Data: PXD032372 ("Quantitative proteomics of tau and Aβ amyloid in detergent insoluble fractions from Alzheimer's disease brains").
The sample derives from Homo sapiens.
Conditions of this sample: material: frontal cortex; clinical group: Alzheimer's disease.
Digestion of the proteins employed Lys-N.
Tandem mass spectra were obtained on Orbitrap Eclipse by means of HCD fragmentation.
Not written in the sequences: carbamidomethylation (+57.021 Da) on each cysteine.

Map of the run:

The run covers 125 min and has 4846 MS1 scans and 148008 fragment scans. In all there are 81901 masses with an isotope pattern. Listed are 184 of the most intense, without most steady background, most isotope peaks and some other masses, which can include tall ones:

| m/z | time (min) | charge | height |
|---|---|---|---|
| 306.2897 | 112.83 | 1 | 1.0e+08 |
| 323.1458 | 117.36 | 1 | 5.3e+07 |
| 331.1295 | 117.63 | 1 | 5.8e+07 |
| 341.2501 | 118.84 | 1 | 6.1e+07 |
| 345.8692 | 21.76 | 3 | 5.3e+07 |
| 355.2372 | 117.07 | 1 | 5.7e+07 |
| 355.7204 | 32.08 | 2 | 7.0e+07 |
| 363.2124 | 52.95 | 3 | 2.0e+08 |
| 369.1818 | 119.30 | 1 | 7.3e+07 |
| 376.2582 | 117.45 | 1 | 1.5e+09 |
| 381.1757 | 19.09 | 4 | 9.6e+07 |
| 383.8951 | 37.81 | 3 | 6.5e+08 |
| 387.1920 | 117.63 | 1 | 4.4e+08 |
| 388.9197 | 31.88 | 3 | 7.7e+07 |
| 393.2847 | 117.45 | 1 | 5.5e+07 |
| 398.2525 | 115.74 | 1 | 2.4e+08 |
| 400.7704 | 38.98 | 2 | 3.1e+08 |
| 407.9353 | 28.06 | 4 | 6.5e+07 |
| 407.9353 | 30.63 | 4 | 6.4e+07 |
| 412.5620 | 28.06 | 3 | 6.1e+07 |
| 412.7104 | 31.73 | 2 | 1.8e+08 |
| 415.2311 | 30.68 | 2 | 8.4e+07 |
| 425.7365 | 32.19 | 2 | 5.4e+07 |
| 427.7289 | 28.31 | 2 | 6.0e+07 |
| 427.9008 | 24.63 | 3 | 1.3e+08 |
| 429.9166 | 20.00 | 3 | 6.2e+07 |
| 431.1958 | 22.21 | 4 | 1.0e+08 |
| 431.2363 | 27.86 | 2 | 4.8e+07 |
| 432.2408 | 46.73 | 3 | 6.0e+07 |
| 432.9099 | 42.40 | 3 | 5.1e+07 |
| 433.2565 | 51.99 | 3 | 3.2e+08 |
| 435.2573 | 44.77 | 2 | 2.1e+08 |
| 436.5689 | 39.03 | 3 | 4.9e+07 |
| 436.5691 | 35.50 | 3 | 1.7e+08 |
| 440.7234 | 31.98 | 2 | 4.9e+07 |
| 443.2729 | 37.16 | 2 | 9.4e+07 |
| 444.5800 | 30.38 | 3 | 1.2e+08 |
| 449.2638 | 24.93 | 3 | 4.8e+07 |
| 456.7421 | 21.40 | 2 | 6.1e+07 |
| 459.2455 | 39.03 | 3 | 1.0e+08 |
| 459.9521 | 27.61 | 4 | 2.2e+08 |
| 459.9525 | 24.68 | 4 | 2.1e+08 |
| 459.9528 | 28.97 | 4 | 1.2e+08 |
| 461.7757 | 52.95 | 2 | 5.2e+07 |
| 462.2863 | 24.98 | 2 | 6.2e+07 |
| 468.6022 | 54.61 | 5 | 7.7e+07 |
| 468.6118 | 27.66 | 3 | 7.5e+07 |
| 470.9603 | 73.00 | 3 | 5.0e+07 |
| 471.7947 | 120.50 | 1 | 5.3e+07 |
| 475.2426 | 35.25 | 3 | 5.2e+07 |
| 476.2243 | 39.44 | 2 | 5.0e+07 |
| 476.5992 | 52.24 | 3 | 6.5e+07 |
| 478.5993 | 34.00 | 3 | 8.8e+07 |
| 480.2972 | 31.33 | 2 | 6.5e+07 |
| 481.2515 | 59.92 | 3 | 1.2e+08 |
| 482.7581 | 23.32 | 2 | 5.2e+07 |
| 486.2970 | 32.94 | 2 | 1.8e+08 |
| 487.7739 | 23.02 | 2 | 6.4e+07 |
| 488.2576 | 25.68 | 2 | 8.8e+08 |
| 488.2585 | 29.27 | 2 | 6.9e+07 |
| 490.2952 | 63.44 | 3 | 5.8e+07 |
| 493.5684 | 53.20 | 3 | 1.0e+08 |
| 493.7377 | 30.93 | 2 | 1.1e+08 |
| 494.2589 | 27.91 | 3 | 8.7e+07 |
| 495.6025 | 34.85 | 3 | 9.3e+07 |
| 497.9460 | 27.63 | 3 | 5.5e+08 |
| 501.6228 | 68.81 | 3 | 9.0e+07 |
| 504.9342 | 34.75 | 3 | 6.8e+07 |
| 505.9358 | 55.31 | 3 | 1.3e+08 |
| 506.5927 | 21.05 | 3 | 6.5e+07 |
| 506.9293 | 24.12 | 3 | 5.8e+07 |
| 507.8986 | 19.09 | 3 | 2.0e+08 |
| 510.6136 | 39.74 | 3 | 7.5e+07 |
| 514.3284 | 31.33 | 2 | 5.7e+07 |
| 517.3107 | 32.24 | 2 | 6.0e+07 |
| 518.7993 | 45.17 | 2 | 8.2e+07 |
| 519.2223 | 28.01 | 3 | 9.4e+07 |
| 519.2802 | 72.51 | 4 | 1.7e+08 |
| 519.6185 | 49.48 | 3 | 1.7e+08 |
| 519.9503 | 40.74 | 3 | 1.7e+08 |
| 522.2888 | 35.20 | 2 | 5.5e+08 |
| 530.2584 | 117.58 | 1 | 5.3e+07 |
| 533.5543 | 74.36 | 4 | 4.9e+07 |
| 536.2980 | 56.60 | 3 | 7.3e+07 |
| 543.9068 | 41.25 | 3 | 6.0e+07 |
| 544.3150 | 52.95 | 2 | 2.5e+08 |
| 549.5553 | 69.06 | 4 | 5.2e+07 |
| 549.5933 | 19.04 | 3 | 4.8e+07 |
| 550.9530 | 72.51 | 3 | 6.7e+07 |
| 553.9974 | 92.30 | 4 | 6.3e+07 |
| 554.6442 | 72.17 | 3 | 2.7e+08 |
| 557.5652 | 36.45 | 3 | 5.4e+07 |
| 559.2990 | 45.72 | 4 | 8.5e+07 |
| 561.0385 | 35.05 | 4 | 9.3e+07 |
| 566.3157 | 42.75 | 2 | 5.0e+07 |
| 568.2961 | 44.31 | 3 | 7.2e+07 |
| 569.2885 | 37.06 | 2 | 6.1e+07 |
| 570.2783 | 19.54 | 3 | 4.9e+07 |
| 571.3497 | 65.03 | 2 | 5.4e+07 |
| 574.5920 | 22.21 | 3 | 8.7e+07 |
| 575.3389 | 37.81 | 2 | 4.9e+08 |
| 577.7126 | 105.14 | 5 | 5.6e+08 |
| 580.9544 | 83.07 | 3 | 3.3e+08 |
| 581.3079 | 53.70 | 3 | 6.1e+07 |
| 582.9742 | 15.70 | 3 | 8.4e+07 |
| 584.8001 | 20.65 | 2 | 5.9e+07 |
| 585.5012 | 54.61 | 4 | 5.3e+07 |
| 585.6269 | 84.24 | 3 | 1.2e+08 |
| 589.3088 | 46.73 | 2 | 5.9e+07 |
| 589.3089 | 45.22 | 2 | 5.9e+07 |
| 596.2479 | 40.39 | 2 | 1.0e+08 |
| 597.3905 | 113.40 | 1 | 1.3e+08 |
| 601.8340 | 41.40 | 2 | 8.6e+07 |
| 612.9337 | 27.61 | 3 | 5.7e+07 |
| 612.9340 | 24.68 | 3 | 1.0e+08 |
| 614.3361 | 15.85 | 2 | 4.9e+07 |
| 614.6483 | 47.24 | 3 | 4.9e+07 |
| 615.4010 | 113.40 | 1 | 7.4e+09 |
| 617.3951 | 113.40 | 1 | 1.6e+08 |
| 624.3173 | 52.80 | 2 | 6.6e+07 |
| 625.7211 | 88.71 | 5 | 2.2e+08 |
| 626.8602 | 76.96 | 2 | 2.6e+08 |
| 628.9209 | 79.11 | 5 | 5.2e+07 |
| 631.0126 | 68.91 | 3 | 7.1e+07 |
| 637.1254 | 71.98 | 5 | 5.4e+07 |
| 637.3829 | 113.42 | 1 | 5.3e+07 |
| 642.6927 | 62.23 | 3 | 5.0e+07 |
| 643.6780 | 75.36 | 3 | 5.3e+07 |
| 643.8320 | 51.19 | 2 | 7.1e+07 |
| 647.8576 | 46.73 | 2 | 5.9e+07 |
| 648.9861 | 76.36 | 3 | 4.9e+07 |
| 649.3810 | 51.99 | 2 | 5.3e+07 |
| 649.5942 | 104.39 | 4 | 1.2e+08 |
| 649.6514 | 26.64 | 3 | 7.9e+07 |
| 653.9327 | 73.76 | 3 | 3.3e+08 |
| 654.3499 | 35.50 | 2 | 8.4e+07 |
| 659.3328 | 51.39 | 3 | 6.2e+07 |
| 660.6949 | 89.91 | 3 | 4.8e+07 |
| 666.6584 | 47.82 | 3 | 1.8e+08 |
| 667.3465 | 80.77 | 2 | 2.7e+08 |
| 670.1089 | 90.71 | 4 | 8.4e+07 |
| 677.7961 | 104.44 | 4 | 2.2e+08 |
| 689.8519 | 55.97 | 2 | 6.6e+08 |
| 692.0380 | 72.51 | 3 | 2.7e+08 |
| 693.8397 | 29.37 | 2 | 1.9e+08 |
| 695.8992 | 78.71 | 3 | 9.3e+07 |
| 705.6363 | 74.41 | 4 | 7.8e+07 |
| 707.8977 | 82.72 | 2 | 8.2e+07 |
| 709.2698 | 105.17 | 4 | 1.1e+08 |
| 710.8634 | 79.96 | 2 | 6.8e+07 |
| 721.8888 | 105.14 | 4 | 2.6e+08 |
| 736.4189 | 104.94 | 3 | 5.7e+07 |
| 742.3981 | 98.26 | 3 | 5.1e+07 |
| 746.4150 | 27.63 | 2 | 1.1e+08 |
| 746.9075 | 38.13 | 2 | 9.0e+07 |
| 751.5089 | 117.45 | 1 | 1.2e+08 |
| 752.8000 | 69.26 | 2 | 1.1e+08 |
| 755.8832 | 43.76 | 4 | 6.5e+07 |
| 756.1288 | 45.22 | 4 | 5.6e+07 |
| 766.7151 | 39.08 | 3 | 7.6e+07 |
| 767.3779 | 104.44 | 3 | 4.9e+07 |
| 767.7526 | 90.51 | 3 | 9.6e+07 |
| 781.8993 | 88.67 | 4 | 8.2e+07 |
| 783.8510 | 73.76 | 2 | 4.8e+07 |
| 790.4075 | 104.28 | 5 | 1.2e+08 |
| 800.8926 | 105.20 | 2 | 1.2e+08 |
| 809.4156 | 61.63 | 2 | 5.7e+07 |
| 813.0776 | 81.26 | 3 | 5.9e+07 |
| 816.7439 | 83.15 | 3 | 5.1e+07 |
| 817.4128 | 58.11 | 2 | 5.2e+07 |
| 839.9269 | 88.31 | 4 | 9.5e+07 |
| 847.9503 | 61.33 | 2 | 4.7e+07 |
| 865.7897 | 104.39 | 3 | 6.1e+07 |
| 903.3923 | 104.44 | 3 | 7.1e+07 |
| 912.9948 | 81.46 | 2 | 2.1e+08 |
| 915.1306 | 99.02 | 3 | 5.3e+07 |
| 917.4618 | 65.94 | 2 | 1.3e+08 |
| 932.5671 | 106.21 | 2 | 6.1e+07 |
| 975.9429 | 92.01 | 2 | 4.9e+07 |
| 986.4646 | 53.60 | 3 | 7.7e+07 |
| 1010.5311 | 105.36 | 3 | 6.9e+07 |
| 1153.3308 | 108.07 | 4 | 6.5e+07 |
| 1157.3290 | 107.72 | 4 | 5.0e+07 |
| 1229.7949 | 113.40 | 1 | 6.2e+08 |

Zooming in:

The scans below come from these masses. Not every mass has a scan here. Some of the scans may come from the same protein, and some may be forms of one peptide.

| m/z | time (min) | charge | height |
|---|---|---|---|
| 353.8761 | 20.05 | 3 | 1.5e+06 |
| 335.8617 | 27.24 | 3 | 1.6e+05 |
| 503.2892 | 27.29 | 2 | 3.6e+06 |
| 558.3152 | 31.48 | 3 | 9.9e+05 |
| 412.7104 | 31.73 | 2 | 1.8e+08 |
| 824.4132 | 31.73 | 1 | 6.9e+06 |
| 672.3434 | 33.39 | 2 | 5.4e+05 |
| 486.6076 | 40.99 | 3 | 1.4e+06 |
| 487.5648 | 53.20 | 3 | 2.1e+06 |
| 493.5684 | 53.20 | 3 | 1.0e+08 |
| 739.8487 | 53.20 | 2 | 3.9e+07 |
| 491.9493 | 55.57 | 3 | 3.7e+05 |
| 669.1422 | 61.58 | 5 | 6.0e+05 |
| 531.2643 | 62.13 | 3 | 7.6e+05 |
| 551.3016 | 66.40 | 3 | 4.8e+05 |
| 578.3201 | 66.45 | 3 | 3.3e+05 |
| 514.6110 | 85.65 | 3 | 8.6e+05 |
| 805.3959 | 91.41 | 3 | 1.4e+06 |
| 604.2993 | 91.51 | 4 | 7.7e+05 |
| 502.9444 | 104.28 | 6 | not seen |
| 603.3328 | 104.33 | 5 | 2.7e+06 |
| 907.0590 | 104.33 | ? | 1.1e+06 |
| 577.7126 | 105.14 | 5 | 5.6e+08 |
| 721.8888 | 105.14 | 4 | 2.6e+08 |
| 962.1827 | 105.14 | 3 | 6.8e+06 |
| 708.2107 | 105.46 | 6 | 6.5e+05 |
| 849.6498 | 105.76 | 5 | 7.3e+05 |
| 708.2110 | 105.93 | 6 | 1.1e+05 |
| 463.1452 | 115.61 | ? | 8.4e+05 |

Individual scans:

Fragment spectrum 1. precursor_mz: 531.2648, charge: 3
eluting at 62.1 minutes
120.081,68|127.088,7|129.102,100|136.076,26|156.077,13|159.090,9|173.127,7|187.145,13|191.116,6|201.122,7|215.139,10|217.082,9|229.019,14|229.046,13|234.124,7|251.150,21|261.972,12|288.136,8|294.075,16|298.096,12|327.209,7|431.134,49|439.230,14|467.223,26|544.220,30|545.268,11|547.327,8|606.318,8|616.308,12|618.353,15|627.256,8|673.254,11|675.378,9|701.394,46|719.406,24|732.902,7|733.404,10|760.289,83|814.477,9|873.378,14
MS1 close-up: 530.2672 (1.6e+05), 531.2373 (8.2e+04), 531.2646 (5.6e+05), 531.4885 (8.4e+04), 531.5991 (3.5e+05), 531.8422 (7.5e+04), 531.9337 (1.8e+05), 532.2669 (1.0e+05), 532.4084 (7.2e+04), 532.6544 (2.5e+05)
Peak annotations:
760.289	y6
120.081	immonium F
431.134	y3
701.394	b7-H2O
544.220	y4
467.223	internal SELH
719.406	b7
251.150	internal LH
294.075	y2
618.353	b6
873.378	y7
187.145	internal TL-CO
298.096	internal HC
673.254	y5
215.139	internal TL
217.082	internal SE
814.477	b8-H2O
547.327	b5
201.122	internal LS
173.127	internal LS-CO
Sequence: LKGTFATLSELHCD, probability 99%
From: Hemoglobin subunit beta (HBB, P68871) (or a close relative)

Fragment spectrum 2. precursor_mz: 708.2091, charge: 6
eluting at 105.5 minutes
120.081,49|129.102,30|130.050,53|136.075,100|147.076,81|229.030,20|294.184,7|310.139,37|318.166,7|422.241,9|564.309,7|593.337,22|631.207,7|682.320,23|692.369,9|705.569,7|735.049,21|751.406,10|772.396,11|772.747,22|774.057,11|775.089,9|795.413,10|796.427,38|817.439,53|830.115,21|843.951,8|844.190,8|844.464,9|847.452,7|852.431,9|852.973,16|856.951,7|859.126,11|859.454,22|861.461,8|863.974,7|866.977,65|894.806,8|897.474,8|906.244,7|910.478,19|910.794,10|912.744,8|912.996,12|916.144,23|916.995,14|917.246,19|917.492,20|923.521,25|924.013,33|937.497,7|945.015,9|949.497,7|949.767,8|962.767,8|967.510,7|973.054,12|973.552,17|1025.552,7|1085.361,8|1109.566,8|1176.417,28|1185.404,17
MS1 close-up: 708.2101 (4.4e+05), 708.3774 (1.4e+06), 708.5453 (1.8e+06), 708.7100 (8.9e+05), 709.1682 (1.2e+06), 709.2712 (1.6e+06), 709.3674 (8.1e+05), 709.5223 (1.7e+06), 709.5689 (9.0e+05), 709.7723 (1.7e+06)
Peak annotations:
136.075	immonium Y
147.076	y1
866.977	b15^2
817.439	b14^2
130.050	y1-NH3
120.081	immonium F
310.139	y2
923.521	b16^2
593.337	b5
973.552	b17^2 M+1
973.054	b17^2
422.241	internal PPVQ
564.309	internal PPVQAA
Sequence: KLHVDPENFRLLGNVLVCVLAHHFGKEFTPPVQAAYQ, probability 60%
From: Hemoglobin subunit beta (HBB, P68871) (or a close relative), if the peptide is right

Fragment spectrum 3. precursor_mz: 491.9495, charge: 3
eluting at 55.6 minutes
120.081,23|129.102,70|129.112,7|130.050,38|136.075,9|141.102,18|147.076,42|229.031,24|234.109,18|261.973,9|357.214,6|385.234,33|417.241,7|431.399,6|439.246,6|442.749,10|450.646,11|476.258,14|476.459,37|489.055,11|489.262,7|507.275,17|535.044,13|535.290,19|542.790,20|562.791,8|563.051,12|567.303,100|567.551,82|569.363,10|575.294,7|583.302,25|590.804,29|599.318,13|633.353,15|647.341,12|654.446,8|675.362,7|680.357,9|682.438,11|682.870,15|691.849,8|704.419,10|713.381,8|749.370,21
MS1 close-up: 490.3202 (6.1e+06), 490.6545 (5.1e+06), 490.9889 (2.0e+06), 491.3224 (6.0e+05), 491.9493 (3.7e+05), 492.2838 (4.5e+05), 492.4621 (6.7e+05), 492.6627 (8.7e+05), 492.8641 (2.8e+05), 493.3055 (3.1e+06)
Peak annotations:
567.303	y10^2
147.076	y1
130.050	y1-NH3
234.109	y2
682.438	b6
569.363	b5
Sequence: KLVEVIKTPMTSQ, probability 90%
From: Hydroxyacyl-coenzyme A dehydrogenase, mitochondrial (HADH, Q16836)

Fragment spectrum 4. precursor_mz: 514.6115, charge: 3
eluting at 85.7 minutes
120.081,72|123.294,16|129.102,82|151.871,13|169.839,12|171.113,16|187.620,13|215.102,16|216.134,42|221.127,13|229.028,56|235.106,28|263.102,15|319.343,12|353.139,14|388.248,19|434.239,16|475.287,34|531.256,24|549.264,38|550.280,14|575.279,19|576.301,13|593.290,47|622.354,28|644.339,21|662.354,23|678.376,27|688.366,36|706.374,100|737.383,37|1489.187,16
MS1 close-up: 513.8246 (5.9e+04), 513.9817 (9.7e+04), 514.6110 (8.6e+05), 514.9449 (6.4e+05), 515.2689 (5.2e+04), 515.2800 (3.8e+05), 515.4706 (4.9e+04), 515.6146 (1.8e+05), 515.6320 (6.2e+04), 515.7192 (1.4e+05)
Peak annotations:
706.374	b6
120.081	immonium F
593.290	b5
216.134	internal SK
737.383	y7
688.366	b6-H2O
475.287	y5
622.354	y6
235.106	internal FS
678.376	a6
575.279	b5-H2O
388.248	y4
215.102	internal VD
171.113	y2-H2O
434.239	internal FSKA
263.102	internal DF
Sequence: KTFESLVDFSKALG, probability 90%
From: Hydroxyacyl-coenzyme A dehydrogenase, mitochondrial (HADH, Q16836)

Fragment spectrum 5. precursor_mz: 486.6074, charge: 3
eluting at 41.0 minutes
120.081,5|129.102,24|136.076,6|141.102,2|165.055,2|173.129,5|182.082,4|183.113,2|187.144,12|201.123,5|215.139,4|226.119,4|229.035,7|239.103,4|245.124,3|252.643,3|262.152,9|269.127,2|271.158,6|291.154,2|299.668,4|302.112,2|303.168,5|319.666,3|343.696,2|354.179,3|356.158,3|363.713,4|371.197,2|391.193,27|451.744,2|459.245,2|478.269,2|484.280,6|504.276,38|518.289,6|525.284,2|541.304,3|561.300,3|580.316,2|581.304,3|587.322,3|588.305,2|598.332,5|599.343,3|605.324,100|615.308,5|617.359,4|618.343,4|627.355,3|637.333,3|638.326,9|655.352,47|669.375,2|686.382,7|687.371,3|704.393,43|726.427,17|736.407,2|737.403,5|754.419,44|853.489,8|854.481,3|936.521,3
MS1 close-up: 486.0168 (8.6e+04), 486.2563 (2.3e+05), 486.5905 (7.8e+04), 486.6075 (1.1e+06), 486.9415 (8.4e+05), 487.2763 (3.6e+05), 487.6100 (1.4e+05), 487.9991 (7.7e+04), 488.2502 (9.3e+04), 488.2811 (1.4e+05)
Peak annotations:
605.324	y5
655.352	b8
754.419	b9
704.393	y6
504.276	y4
391.193	y3
726.427	a9
187.144	internal TI-CO
638.326	b8-NH3
262.152	y2
853.489	b10
686.382	y6-H2O
271.158	b6^2
201.123	internal VT
173.129	internal VT-CO
120.081	b3-H2O^2
303.168	y5^2
598.332	b7
215.139	internal TI
299.668	b7^2
687.371	y6-NH3
627.355	a8
319.666	b8-NH3^2
936.521	b11-H2O
354.179	b4-NH3
252.643	y4^2
245.124	y2-NH3
541.304	b6
581.304	b7-NH3
183.113	b2-NH3
580.316	b7-H2O
291.154	b7-NH3^2
736.407	b9-H2O
343.696	y6-H2O^2
Sequence: KAGNLGGGVVTIERS, probability 99%
From: Large ribosomal subunit protein eL22 (RPL22, P35268)

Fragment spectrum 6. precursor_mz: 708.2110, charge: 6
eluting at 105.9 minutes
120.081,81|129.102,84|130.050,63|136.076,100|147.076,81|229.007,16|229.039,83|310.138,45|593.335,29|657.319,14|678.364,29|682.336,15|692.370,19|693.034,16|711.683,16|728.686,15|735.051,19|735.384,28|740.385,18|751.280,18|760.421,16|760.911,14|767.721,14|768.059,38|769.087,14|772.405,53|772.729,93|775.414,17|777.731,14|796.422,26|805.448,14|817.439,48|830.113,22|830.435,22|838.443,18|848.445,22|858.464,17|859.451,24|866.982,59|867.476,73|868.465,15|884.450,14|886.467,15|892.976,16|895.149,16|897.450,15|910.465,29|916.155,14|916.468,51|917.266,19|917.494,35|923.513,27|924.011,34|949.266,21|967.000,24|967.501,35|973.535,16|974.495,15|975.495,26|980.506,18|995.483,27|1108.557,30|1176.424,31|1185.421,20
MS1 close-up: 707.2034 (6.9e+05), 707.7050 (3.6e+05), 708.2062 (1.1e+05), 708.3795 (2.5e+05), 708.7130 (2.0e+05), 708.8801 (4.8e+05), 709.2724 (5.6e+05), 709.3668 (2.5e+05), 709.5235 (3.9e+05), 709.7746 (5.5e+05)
Peak annotations:
136.076	immonium Y
147.076	y1
120.081	immonium F
130.050	y1-NH3
866.982	b15^2
916.468	b8-NH3
817.439	b14^2
310.138	y2
924.011	b16^2 M+1
593.335	b5
923.513	b16^2
858.464	b15-NH3^2
760.421	b13^2
974.495	y9
Sequence: KLHVDPENFRLLGNVLVCVLAHHFGKEFTPPVQAAYQ, probability 60%
From: Hemoglobin subunit beta (HBB, P68871) (or a close relative), if the peptide is right

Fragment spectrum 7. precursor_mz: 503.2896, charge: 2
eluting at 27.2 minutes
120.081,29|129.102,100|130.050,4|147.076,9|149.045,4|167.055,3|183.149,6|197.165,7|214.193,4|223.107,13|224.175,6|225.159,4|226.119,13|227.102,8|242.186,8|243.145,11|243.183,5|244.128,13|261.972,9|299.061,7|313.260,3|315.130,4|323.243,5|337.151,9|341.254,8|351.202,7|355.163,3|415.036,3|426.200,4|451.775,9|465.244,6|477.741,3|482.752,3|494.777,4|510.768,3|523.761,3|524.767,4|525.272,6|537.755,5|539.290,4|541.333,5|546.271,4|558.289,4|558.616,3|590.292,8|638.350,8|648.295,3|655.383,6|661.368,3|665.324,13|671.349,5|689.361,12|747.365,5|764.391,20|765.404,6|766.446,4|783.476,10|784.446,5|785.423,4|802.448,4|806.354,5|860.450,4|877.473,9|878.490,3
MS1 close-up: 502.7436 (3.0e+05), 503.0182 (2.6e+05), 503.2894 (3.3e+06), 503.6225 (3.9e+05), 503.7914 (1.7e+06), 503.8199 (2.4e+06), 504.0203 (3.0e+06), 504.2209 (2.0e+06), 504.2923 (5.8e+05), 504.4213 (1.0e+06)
Peak annotations:
120.081	immonium F
764.391	y7
223.107	y2
665.324	y6
783.476	b7
877.473	y8
341.254	b3
242.186	b2
638.350	b6-NH3
351.202	y3
465.244	y4
224.175	b2-H2O
541.333	b5
323.243	b3-H2O
747.365	y7-NH3
315.130	internal AEN
225.159	b2-NH3
860.450	y8-NH3
766.446	b7-NH3
494.777	precursor-NH3^2
214.193	a2
313.260	a3
648.295	y6-NH3
Sequence: KLVAENKFG, probability 99%
From: Hydroxyacyl-coenzyme A dehydrogenase, mitochondrial (HADH, Q16836)

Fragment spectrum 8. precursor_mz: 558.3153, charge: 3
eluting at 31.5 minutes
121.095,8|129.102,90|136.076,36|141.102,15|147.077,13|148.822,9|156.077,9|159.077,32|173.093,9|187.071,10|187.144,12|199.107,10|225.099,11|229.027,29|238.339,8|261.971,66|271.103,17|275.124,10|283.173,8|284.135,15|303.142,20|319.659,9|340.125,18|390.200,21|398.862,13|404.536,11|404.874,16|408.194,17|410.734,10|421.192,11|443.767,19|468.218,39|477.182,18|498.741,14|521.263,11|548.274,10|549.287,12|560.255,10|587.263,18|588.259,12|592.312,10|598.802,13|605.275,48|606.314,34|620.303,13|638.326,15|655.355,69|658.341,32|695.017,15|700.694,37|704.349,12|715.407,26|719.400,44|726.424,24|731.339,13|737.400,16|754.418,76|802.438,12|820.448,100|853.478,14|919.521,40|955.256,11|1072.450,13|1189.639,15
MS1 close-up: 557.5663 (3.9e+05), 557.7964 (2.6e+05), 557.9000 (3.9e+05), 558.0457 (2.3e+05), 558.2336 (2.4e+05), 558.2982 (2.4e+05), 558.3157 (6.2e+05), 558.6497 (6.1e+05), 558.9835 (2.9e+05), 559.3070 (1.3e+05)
Relative to scan 5, the neutral mass is about 215.12 Da heavier. The peaks in common include scan 5's b8, b9 and b10. Moved by the same mass, divided by the ion's charge: scan 5's y3 to 606.314 (y5 here), y4 to 719.400 (y6 here), y5 to 820.448 (y7 here), y5^2 to 410.734 (y7^2 here), y6 to 919.521 (y8 here).
Peak annotations:
820.448	y7
754.418	b9
655.355	b8
719.400	y6
919.521	y8
606.314	y5
726.424	a9
737.400	y15^2
1189.639	y12
638.326	b8-NH3
853.478	b10
802.438	y7-H2O
410.734	y7^2
319.659	b8-NH3^2
Sequence: KAGNLGGGVVTIERSKS, probability 90%
From: Large ribosomal subunit protein eL22 (RPL22, P35268)

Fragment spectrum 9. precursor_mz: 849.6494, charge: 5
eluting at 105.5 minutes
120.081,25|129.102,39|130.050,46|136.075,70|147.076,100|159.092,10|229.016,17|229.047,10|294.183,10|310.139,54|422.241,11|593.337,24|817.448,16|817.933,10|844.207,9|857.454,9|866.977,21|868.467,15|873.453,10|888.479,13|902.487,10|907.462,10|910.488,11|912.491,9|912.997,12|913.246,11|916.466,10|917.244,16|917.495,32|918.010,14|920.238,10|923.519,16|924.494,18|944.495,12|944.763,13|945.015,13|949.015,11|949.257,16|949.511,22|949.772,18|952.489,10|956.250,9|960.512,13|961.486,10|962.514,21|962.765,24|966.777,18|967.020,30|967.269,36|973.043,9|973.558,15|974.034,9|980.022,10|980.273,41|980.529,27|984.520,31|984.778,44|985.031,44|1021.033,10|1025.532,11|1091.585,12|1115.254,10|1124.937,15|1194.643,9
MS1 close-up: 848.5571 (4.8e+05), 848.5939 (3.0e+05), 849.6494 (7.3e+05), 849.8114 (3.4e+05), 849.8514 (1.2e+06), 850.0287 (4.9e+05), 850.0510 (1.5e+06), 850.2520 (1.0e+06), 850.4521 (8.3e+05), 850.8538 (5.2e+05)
Peak annotations:
147.076	y1
136.075	immonium Y
310.139	y2
130.050	y1-NH3
120.081	immonium F
593.337	b5
866.977	b15^2
923.519	b16^2
817.448	b14^2
422.241	internal PPVQ
916.466	b8-NH3
1021.033	y18^2
873.453	y8
294.183	internal PPV
1194.643	b21^2
973.043	b17^2
Sequence: KLHVDPENFRLLGNVLVCVLAHHFGKEFTPPVQAAYQ, probability 90%
From: Hemoglobin subunit beta (HBB, P68871) (or a close relative)

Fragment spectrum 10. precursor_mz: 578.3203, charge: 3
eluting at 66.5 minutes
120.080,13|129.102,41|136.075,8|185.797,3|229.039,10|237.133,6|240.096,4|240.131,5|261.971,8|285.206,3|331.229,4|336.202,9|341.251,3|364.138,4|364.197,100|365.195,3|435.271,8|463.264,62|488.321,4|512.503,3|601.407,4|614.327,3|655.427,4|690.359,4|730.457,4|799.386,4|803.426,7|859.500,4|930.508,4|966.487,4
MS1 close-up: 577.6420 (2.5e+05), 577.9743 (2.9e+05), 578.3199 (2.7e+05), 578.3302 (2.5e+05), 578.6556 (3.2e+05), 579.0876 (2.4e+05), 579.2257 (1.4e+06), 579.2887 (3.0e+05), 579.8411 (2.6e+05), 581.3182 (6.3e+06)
Peak annotations:
120.080	immonium F
803.426	y7
730.457	b6
601.407	b5
859.500	b7
331.229	y3
488.321	b4
341.251	b3
614.327	y11-H2O^2
Sequence: KIVFLEEASQQEKLA, probability 90%
From: Guanine deaminase (GDA, Q9Y2T3)

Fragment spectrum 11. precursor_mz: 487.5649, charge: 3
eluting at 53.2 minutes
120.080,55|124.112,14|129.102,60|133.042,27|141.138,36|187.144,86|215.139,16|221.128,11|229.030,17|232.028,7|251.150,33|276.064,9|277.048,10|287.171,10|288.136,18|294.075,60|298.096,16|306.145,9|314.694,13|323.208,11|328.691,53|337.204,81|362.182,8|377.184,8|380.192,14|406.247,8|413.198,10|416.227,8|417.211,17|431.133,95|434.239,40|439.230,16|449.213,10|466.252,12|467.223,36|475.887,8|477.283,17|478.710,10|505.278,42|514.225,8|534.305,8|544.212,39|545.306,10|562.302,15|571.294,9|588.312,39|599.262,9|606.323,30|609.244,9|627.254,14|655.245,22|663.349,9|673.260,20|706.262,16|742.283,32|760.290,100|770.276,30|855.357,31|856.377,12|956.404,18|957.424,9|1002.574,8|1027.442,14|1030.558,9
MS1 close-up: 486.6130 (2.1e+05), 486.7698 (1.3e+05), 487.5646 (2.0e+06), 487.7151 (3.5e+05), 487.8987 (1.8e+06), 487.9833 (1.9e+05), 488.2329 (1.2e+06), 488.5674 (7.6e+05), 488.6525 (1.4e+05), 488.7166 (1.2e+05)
Peak annotations:
431.133	y3
294.075	y2
120.080	immonium F
505.278	b5
434.239	b4
544.212	y4
588.312	b6-H2O
742.283	y6
855.357	y7
606.323	b6
133.042	immonium C(cam)
655.245	y5-H2O
673.260	y5
288.136	internal GTF-H2O
956.404	y8
477.283	a5
417.211	b4-NH3
1027.442	y9
380.192	internal ELH
287.171	b3
449.213	internal S[Dehydrated]ELH
478.710	y8^2
276.064	y2-H2O
306.145	internal GTF
1030.558	b10
416.227	b4-H2O
514.225	y9^2
362.182	internal ELH-H2O
Sequence: KGTFATLS[Dehydrated]ELHCD, probability 45%; or KGTFAT[Dehydrated]LSELHCD, probability 20%
Same sequence; the site is what is uncertain.
From: Hemoglobin subunit beta (HBB, P68871) (or a close relative), if the peptide is right

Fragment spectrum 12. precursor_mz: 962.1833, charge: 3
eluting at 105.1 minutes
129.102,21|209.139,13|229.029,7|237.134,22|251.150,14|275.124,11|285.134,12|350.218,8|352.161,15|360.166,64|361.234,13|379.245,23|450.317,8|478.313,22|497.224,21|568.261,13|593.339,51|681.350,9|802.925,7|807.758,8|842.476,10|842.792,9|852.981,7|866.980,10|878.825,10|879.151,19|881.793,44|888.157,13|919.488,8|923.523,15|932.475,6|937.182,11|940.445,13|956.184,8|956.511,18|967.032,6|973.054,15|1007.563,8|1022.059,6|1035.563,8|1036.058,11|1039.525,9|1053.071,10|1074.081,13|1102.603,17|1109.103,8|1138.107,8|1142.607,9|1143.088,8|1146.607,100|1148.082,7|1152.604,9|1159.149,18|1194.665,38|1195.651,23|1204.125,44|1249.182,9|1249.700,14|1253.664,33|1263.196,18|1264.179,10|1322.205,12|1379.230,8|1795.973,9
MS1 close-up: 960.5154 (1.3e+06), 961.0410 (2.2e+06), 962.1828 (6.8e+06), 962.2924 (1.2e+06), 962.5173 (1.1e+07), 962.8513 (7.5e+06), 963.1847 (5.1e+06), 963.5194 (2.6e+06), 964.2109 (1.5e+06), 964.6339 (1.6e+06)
Compared with scan 9, the neutral mass is about 1359.68 Da lighter. Shared peaks include that scan's b5, b15^2, b16^2, b17^2 and b21^2.
Peak annotations:
1146.607	y20^2
360.166	y3
593.339	b5
881.793	y23^3
1204.125	y21^2
1194.665	b21^2
1253.664	y22^2
379.245	b3
237.134	internal HV
478.313	b4
497.224	y4
1263.196	b22^2
956.511	precursor-NH3^3
1159.149	b20^2
1102.603	b19^2
352.161	internal HVD
923.523	b16^2
973.054	b17^2
251.150	internal LH
940.445	y8
361.234	b3-H2O
568.261	y5
209.139	internal HV-CO
285.134	internal HF
275.124	internal HH
1053.071	b18^2
866.980	b15^2
1039.525	y9
1152.604	y10
681.350	y6
956.184	precursor-H2O^3
1138.107	y20-NH3^2
919.488	y24^3
450.317	a4
350.218	internal LHV
Sequence: KLHVDPENFRLLGNVLVCVLAHHFG, probability 99%
From: Hemoglobin subunit beta (HBB, P68871) (or a close relative)

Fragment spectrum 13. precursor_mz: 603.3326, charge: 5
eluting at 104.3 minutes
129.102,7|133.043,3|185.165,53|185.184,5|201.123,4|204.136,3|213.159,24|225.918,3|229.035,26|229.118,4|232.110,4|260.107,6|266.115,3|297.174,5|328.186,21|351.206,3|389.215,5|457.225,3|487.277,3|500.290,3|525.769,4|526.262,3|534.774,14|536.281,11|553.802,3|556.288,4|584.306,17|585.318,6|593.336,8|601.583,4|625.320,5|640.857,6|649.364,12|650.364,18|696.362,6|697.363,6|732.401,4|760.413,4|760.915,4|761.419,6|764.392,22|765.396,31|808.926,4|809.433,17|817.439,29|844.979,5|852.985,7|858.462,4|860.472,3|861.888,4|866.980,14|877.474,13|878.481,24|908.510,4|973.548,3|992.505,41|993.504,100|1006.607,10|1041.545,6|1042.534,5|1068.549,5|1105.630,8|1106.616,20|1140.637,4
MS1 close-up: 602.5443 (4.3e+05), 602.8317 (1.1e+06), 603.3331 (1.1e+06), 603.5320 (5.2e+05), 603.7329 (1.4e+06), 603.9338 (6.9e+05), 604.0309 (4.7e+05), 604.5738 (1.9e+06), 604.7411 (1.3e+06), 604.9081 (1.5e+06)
Against scan 12, the neutral mass is about 128.10 Da heavier. Recurring here: scan 12's b5 and b15^2. Shifted by that mass: that scan's y4 to 625.320 (y5 here), y5 to 696.362 (y6 here), y6 to 809.433 (y7 here), y8 to 1068.549 (y9 here).
Peak annotations:
817.439	b14^2
584.306	y10^2
809.433	y7
534.774	y9^2
866.980	b15^2
593.336	b5
129.102	y1-H2O
640.857	y11^2
696.362	y6
761.419	b13^2 M+2
625.320	y5
1068.549	y9
297.174	b5^2
908.510	y8
760.915	b13^2 M+1
808.926	b14-NH3^2
858.462	b15-NH3^2
760.413	b13^2
526.262	y9-NH3^2
133.043	immonium C(cam)
351.206	y3
204.136	y2
Sequence: KLHVDPENFRLLGNVLVCVLAHHFGK, probability 90%
From: Hemoglobin subunit beta (HBB, P68871) (or a close relative)

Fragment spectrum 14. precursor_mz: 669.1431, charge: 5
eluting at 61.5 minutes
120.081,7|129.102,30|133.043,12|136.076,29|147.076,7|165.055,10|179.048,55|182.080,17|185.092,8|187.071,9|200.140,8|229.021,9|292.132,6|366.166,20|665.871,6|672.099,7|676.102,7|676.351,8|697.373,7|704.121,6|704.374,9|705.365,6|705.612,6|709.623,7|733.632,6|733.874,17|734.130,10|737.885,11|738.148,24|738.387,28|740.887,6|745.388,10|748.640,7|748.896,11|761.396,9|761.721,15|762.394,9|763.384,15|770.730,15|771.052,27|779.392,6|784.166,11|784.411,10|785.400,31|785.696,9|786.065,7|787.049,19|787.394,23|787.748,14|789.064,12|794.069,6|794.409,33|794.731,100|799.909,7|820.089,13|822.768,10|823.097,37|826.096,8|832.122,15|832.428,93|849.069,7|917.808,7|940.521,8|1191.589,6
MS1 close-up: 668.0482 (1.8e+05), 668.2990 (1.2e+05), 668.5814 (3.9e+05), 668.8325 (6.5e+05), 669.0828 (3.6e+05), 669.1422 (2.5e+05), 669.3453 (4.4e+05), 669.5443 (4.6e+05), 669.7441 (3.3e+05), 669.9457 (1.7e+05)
Peak annotations:
136.076	immonium Y
366.166	y3
787.049	b20^3
182.080	y1
763.384	b19^3
820.089	b21^3
Sequence: KTRDLHIQSHISENRDEVEAVKNLYPSY, probability 60%
From: Guanine deaminase (GDA, Q9Y2T3), if the peptide is right

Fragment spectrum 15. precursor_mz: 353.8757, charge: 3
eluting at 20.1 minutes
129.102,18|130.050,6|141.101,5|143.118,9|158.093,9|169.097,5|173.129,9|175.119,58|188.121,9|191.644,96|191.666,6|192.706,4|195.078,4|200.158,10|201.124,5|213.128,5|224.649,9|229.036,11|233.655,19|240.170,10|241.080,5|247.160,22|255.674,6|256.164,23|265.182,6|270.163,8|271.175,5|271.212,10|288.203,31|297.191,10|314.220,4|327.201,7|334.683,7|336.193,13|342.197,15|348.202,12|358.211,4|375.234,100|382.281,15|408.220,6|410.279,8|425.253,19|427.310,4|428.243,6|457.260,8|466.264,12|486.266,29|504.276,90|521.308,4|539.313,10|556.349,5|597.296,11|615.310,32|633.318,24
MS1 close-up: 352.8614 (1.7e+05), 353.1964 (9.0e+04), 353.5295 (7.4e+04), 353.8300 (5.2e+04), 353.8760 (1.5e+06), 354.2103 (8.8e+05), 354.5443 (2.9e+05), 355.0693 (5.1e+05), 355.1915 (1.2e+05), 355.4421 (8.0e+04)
Peak annotations:
375.234	y3
504.276	y4
175.119	y1
615.310	y5-H2O
288.203	y2
486.266	y4-H2O
633.318	y5
129.102	b2^2
466.264	y8^2
348.202	precursor-NH3^3
539.313	b5-NH3
297.191	b3-NH3
240.170	b2-NH3
158.093	y1-NH3
173.129	internal SL-CO
188.121	y3^2
270.163	b5-NH3^2
457.260	y8-H2O^2
410.279	b4-NH3
334.683	b6-NH3^2
271.175	y2-NH3
201.124	internal SL
556.349	b5
358.211	y3-NH3
314.220	b3
Sequence: KKGIEESLR, probability 99%
From: Hydroxyacyl-coenzyme A dehydrogenase, mitochondrial (HADH, Q16836)

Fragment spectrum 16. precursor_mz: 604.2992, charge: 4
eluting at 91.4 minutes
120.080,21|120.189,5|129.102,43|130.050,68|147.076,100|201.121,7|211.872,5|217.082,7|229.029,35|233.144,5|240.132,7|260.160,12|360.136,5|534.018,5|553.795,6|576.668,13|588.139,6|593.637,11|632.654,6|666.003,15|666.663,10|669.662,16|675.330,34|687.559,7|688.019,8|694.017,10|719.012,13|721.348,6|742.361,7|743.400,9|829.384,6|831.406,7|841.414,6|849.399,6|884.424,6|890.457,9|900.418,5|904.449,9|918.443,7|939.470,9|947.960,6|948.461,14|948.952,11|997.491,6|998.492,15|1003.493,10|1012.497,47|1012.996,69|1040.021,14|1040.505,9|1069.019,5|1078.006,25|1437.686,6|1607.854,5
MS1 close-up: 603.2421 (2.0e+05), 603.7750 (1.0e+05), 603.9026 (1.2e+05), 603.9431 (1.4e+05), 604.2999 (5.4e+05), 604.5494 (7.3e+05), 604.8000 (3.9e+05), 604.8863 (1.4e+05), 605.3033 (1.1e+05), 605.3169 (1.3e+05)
Peak annotations:
147.076	y1
1012.996	b17^2 M+1
130.050	y1-NH3
1012.497	b17^2
675.330	b17^3
1078.006	b18^2
120.080	immonium F
719.012	b18^3
260.160	y2
1003.493	b17-H2O^2
939.470	b16-NH3^2
904.449	b15^2
201.121	internal SI
918.443	b8
240.132	b2-H2O
217.082	internal ES
947.960	b16^2
900.418	b8-H2O
1069.019	b18-H2O^2
Sequence: KETTEESIKETERFVSEMLQ, probability 90%
From: Guanine deaminase (GDA, Q9Y2T3)

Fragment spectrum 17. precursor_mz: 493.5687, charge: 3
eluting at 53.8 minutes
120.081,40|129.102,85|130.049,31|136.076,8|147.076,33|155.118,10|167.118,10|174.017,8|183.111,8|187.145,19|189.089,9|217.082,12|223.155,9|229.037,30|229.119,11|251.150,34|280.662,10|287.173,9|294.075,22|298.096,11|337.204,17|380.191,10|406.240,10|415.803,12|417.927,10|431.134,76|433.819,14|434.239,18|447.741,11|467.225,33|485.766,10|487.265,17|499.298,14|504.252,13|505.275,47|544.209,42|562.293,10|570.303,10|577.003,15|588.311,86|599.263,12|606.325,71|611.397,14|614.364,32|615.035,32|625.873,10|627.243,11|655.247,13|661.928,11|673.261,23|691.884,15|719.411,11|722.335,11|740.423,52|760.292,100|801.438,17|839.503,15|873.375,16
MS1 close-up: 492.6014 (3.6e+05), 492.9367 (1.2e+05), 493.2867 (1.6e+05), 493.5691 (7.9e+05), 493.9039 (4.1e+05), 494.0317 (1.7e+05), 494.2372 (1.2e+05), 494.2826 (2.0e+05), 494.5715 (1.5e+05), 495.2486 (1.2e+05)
Against scan 1, this peptide measures about 113.09 Da lighter. Shared peaks include scan 1's y2, y3, y5, y6 and y7. Moved by the same mass: that scan's b5 to 434.239 (b4 here), b6 to 505.275 (b5 here), b7 to 606.325 (b6 here).
Peak annotations:
760.292	y6
588.311	b6-H2O
431.134	y3
606.325	b6
505.275	b5
120.081	immonium F
251.150	internal LH
467.225	internal SELH
673.261	y5
294.075	y2
434.239	b4
487.265	b5-H2O
873.375	y7
655.247	y5-H2O
217.082	internal SE
719.411	b7
298.096	internal HC
380.191	internal ELH
287.173	b3
223.155	internal LH-CO
Sequence: KGTFATLSELHCD, probability 99%
From: Hemoglobin subunit beta (HBB, P68871) (or a close relative)

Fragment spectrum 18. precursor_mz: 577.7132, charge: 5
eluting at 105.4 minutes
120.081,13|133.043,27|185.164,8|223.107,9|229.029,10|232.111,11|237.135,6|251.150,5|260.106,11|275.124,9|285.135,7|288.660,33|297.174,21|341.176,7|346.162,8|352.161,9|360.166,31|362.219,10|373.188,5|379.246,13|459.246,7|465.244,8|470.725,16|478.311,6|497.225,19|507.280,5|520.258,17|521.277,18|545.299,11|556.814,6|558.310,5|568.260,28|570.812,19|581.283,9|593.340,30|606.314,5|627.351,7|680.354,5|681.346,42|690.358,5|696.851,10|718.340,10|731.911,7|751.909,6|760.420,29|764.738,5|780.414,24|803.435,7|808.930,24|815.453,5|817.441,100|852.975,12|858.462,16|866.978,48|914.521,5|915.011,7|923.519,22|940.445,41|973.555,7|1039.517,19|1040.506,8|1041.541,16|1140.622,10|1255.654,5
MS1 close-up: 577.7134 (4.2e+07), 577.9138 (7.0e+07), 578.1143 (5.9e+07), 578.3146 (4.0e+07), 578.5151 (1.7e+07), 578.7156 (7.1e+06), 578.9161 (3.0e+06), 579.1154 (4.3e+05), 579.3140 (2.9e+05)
Same neutral mass as scan 12, at another charge and at about the same time. Shared peaks include scan 12's b15^2, b16^2, y3, y4, y5, y6, y8 and y9.
Peak annotations:
817.441	b14^2
866.978	b15^2
681.346	y6
940.445	y8
288.660	b5-NH3^2
360.166	y3
593.340	b5
760.420	b13^2
568.260	y5
133.043	immonium C(cam)
780.414	y7
808.930	b14-NH3^2
923.519	b16^2
297.174	b5^2
497.225	y4
1039.517	y9
520.258	y9^2
470.725	y8^2
858.462	b15-NH3^2
379.246	b3
120.081	immonium F
232.111	internal VC-CO
545.299	b14^3
260.106	internal VC
362.219	b3-NH3
352.161	internal HVD
275.124	internal HH
223.107	y2
346.162	internal AHH
465.244	internal LHVD
285.135	internal HF
459.246	internal LAHH
915.011	b16-NH3^2
341.176	y6^2
731.911	b12^2
478.311	b4
751.909	b13-NH3^2
237.135	internal HV
764.738	y20^3
373.188	internal LVC
914.521	b16-H2O^2
251.150	internal LH
507.280	b13^3
Sequence: KLHVDPENFRLLGNVLVCVLAHHFG, probability 99%
From: Hemoglobin subunit beta (HBB, P68871) (or a close relative)

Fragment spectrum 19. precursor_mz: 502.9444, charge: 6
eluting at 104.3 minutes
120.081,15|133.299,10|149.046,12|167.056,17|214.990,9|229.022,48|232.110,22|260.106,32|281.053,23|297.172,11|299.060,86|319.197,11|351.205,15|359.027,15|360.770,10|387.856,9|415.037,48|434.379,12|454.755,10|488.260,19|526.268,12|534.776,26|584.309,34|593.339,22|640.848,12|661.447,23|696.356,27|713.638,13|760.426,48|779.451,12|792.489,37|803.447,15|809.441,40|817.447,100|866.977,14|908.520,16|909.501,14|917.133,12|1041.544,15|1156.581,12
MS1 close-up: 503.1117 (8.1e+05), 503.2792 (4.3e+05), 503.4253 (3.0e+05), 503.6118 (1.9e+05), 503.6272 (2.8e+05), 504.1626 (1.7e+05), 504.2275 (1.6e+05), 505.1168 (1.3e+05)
Same neutral mass as scan 13, at another charge and at about the same time. The peaks in common include that scan's b15^2, y3, y6, y7, y8, y9^2, y10^2 and y11^2.
Peak annotations:
817.447	b14^2
760.426	b13^2
809.441	y7
584.309	y10^2
260.106	internal VC
696.356	y6
534.776	y9^2
232.110	internal VC-CO
593.339	b5
488.260	y4
908.520	y8
351.205	y3
120.081	immonium F
866.977	b15^2
526.268	y9-NH3^2
640.848	y11^2
297.172	b5^2
454.755	y8^2
Sequence: KLHVDPENFRLLGNVLVCVLAHHFGK, probability 90%
From: Hemoglobin subunit beta (HBB, P68871) (or a close relative)

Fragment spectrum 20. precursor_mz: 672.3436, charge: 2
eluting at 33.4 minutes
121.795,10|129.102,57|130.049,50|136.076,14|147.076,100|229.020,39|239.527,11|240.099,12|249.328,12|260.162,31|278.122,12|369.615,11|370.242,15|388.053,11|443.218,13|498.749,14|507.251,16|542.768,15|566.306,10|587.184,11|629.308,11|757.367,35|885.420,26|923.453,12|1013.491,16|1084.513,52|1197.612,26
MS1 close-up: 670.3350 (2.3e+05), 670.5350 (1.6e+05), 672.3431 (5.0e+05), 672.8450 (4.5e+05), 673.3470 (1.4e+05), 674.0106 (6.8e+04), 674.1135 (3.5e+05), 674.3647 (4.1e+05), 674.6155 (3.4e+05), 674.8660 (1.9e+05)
Peak annotations:
147.076	y1
1084.513	b9
130.049	y1-NH3
757.367	b6
260.162	y2
885.420	b7
1197.612	b10
507.251	b8^2
1013.491	b8
542.768	b9^2
370.242	b3
443.218	b7^2
Sequence: KQLEEEQQALQ, probability 99%
From: Tropomyosin beta chain (TPM2, P07951)

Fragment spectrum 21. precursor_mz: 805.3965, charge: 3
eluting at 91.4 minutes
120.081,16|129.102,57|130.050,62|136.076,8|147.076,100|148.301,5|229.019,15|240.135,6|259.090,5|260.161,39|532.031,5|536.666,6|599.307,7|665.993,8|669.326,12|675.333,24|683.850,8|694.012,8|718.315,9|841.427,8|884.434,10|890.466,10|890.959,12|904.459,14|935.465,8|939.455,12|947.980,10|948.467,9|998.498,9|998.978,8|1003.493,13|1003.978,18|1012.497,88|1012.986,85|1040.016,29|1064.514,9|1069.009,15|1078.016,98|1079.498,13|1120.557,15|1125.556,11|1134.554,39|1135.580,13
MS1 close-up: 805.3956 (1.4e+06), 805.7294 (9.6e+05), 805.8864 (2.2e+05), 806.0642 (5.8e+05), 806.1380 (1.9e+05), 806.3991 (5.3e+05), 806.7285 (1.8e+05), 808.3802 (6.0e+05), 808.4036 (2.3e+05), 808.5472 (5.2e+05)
Same neutral mass as scan 16, at another charge and at about the same time. Recurring here: that scan's b15^2, b16^2, b17^2, b18^2, y1 and y2.
Peak annotations:
147.076	y1
1078.016	b18^2
1012.497	b17^2
130.050	y1-NH3
1134.554	b19^2
260.161	y2
1003.978	b17-NH3^2
120.081	immonium F
1120.557	y9-H2O
1069.009	b18-H2O^2
904.459	b15^2
1003.493	b17-H2O^2
939.455	b16-NH3^2
1125.556	b19-H2O^2
947.980	b16^2
240.135	b2-H2O
259.090	internal EE
Sequence: KETTEESIKETERFVSEMLQ, probability 90%
From: Guanine deaminase (GDA, Q9Y2T3)

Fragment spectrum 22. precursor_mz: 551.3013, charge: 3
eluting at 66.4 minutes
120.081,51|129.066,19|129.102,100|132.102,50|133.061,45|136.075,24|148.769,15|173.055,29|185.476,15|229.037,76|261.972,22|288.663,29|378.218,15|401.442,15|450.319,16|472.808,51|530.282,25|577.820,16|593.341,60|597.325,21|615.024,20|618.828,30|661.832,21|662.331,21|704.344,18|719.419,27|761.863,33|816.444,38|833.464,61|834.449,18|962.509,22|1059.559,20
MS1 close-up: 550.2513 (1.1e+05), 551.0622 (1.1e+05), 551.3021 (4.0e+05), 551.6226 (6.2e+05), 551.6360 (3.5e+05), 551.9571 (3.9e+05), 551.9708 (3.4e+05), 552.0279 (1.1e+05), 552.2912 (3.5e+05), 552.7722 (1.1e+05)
Peak annotations:
833.464	y7
593.341	b5
120.081	immonium F
133.061	y1
816.444	y7-NH3
618.828	b10^2
288.663	b5-NH3^2
173.055	y2-NH3
719.419	y6
530.282	y9^2
962.509	y8
1059.559	y9
Sequence: KLHVDPENFRLLGN, probability 90%
From: Hemoglobin subunit beta (HBB, P68871) (or a close relative)

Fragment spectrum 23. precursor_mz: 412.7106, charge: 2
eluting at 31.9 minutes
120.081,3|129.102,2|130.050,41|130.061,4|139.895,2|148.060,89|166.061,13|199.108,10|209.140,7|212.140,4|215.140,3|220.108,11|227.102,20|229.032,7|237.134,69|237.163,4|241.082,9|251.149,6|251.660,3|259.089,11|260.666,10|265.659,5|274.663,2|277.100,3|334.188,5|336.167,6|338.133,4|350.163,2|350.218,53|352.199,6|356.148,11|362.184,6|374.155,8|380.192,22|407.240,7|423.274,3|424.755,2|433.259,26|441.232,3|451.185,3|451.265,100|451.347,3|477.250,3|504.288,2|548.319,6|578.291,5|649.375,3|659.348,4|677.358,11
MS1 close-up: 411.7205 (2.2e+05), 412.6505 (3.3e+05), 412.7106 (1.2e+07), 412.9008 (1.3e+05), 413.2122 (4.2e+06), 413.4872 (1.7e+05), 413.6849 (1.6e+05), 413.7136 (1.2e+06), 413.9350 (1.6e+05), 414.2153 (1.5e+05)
Peak annotations:
451.265	b4
148.060	y1
237.134	b2
350.218	b3
130.050	y1-H2O
433.259	b4-H2O
227.102	internal PE
259.089	y2-H2O
356.148	y3-H2O
677.358	b6
199.108	internal TP
374.155	y3
209.140	a2
352.199	internal HLT
251.149	internal HL
548.319	b5
334.188	internal HLT-H2O
265.659	b5-H2O^2
659.348	b6-H2O
277.100	y2
423.274	a4
441.232	internal LTPE
215.140	internal LT
274.663	b5^2
Sequence: VHLTPEE, probability 99%
From: Hemoglobin subunit beta (HBB, P68871) (or a close relative)

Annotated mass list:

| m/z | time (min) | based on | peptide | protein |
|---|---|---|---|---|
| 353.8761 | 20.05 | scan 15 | KKGIEESLR | HADH |
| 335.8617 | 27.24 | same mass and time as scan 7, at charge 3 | KLVAENKFG | HADH |
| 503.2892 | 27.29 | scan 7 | KLVAENKFG | HADH |
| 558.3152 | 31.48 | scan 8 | KAGNLGGGVVTIERSKS | RPL22 |
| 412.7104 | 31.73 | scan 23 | VHLTPEE | HBB (or a close relative) |
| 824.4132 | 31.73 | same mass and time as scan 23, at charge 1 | VHLTPEE | HBB (or a close relative) |
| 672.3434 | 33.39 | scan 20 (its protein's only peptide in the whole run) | KQLEEEQQALQ | TPM2 (rests on one peptide) |
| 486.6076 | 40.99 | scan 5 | KAGNLGGGVVTIERS | RPL22 |
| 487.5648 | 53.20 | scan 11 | KGTFATLS[Dehydrated]ELHCD (only a guess) | HBB (or a close relative), if the peptide is right |
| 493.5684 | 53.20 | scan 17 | KGTFATLSELHCD | HBB (or a close relative) |
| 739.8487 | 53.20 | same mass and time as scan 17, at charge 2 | KGTFATLSELHCD | HBB (or a close relative) |
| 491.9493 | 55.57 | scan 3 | KLVEVIKTPMTSQ | HADH |
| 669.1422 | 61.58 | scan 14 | KTRDLHIQSHISENRDEVEAVKNLYPSY (uncertain) | GDA, if the peptide is right |
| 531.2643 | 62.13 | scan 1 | LKGTFATLSELHCD | HBB (or a close relative) |
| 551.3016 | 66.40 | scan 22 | KLHVDPENFRLLGN | HBB (or a close relative) |
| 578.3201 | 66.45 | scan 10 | KIVFLEEASQQEKLA | GDA |
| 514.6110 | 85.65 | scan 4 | KTFESLVDFSKALG | HADH |
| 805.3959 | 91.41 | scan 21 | KETTEESIKETERFVSEMLQ | GDA |
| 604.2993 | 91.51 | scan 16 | KETTEESIKETERFVSEMLQ | GDA |
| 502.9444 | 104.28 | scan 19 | KLHVDPENFRLLGNVLVCVLAHHFGK | HBB (or a close relative) |
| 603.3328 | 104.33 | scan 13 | KLHVDPENFRLLGNVLVCVLAHHFGK | HBB (or a close relative) |
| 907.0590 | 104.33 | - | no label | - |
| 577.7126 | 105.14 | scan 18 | KLHVDPENFRLLGNVLVCVLAHHFG | HBB (or a close relative) |
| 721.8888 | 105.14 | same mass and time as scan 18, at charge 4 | KLHVDPENFRLLGNVLVCVLAHHFG | HBB (or a close relative) |
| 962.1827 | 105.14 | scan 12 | KLHVDPENFRLLGNVLVCVLAHHFG | HBB (or a close relative) |
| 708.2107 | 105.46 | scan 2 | KLHVDPENFRLLGNVLVCVLAHHFGKEFTPPVQAAYQ (uncertain) | HBB (or a close relative), if the peptide is right |
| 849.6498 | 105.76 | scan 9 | KLHVDPENFRLLGNVLVCVLAHHFGKEFTPPVQAAYQ | HBB (or a close relative) |
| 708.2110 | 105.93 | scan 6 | KLHVDPENFRLLGNVLVCVLAHHFGKEFTPPVQAAYQ (uncertain) | HBB (or a close relative), if the peptide is right |
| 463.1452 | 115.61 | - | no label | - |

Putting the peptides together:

- Scans 1, 9, 12, 13, 17, 18, 19, 22 and 23: 7 peptides of Hemoglobin subunit beta (HBB, P68871). These scans cover residues 2-8 and 82-132 of its 147 residues. 2 of the peptides could also come from a close relative. Scans 2, 6 and 11 may belong here too.
- Scans 3, 4, 7 and 15: 4 peptides of Hydroxyacyl-coenzyme A dehydrogenase, mitochondrial (HADH, Q16836). These scans cover residues 67-75, 179-205 and 295-303 of its 314 residues.
- Scans 5 and 8: 2 peptides of Large ribosomal subunit protein eL22 (RPL22, P35268). These scans cover residues 52-68 of its 128 residues.
- Scans 10, 16 and 21: 2 peptides of Guanine deaminase (GDA, Q9Y2T3). These scans cover residues 41-55 and 181-200 of its 454 residues. Scan 14 may belong here too.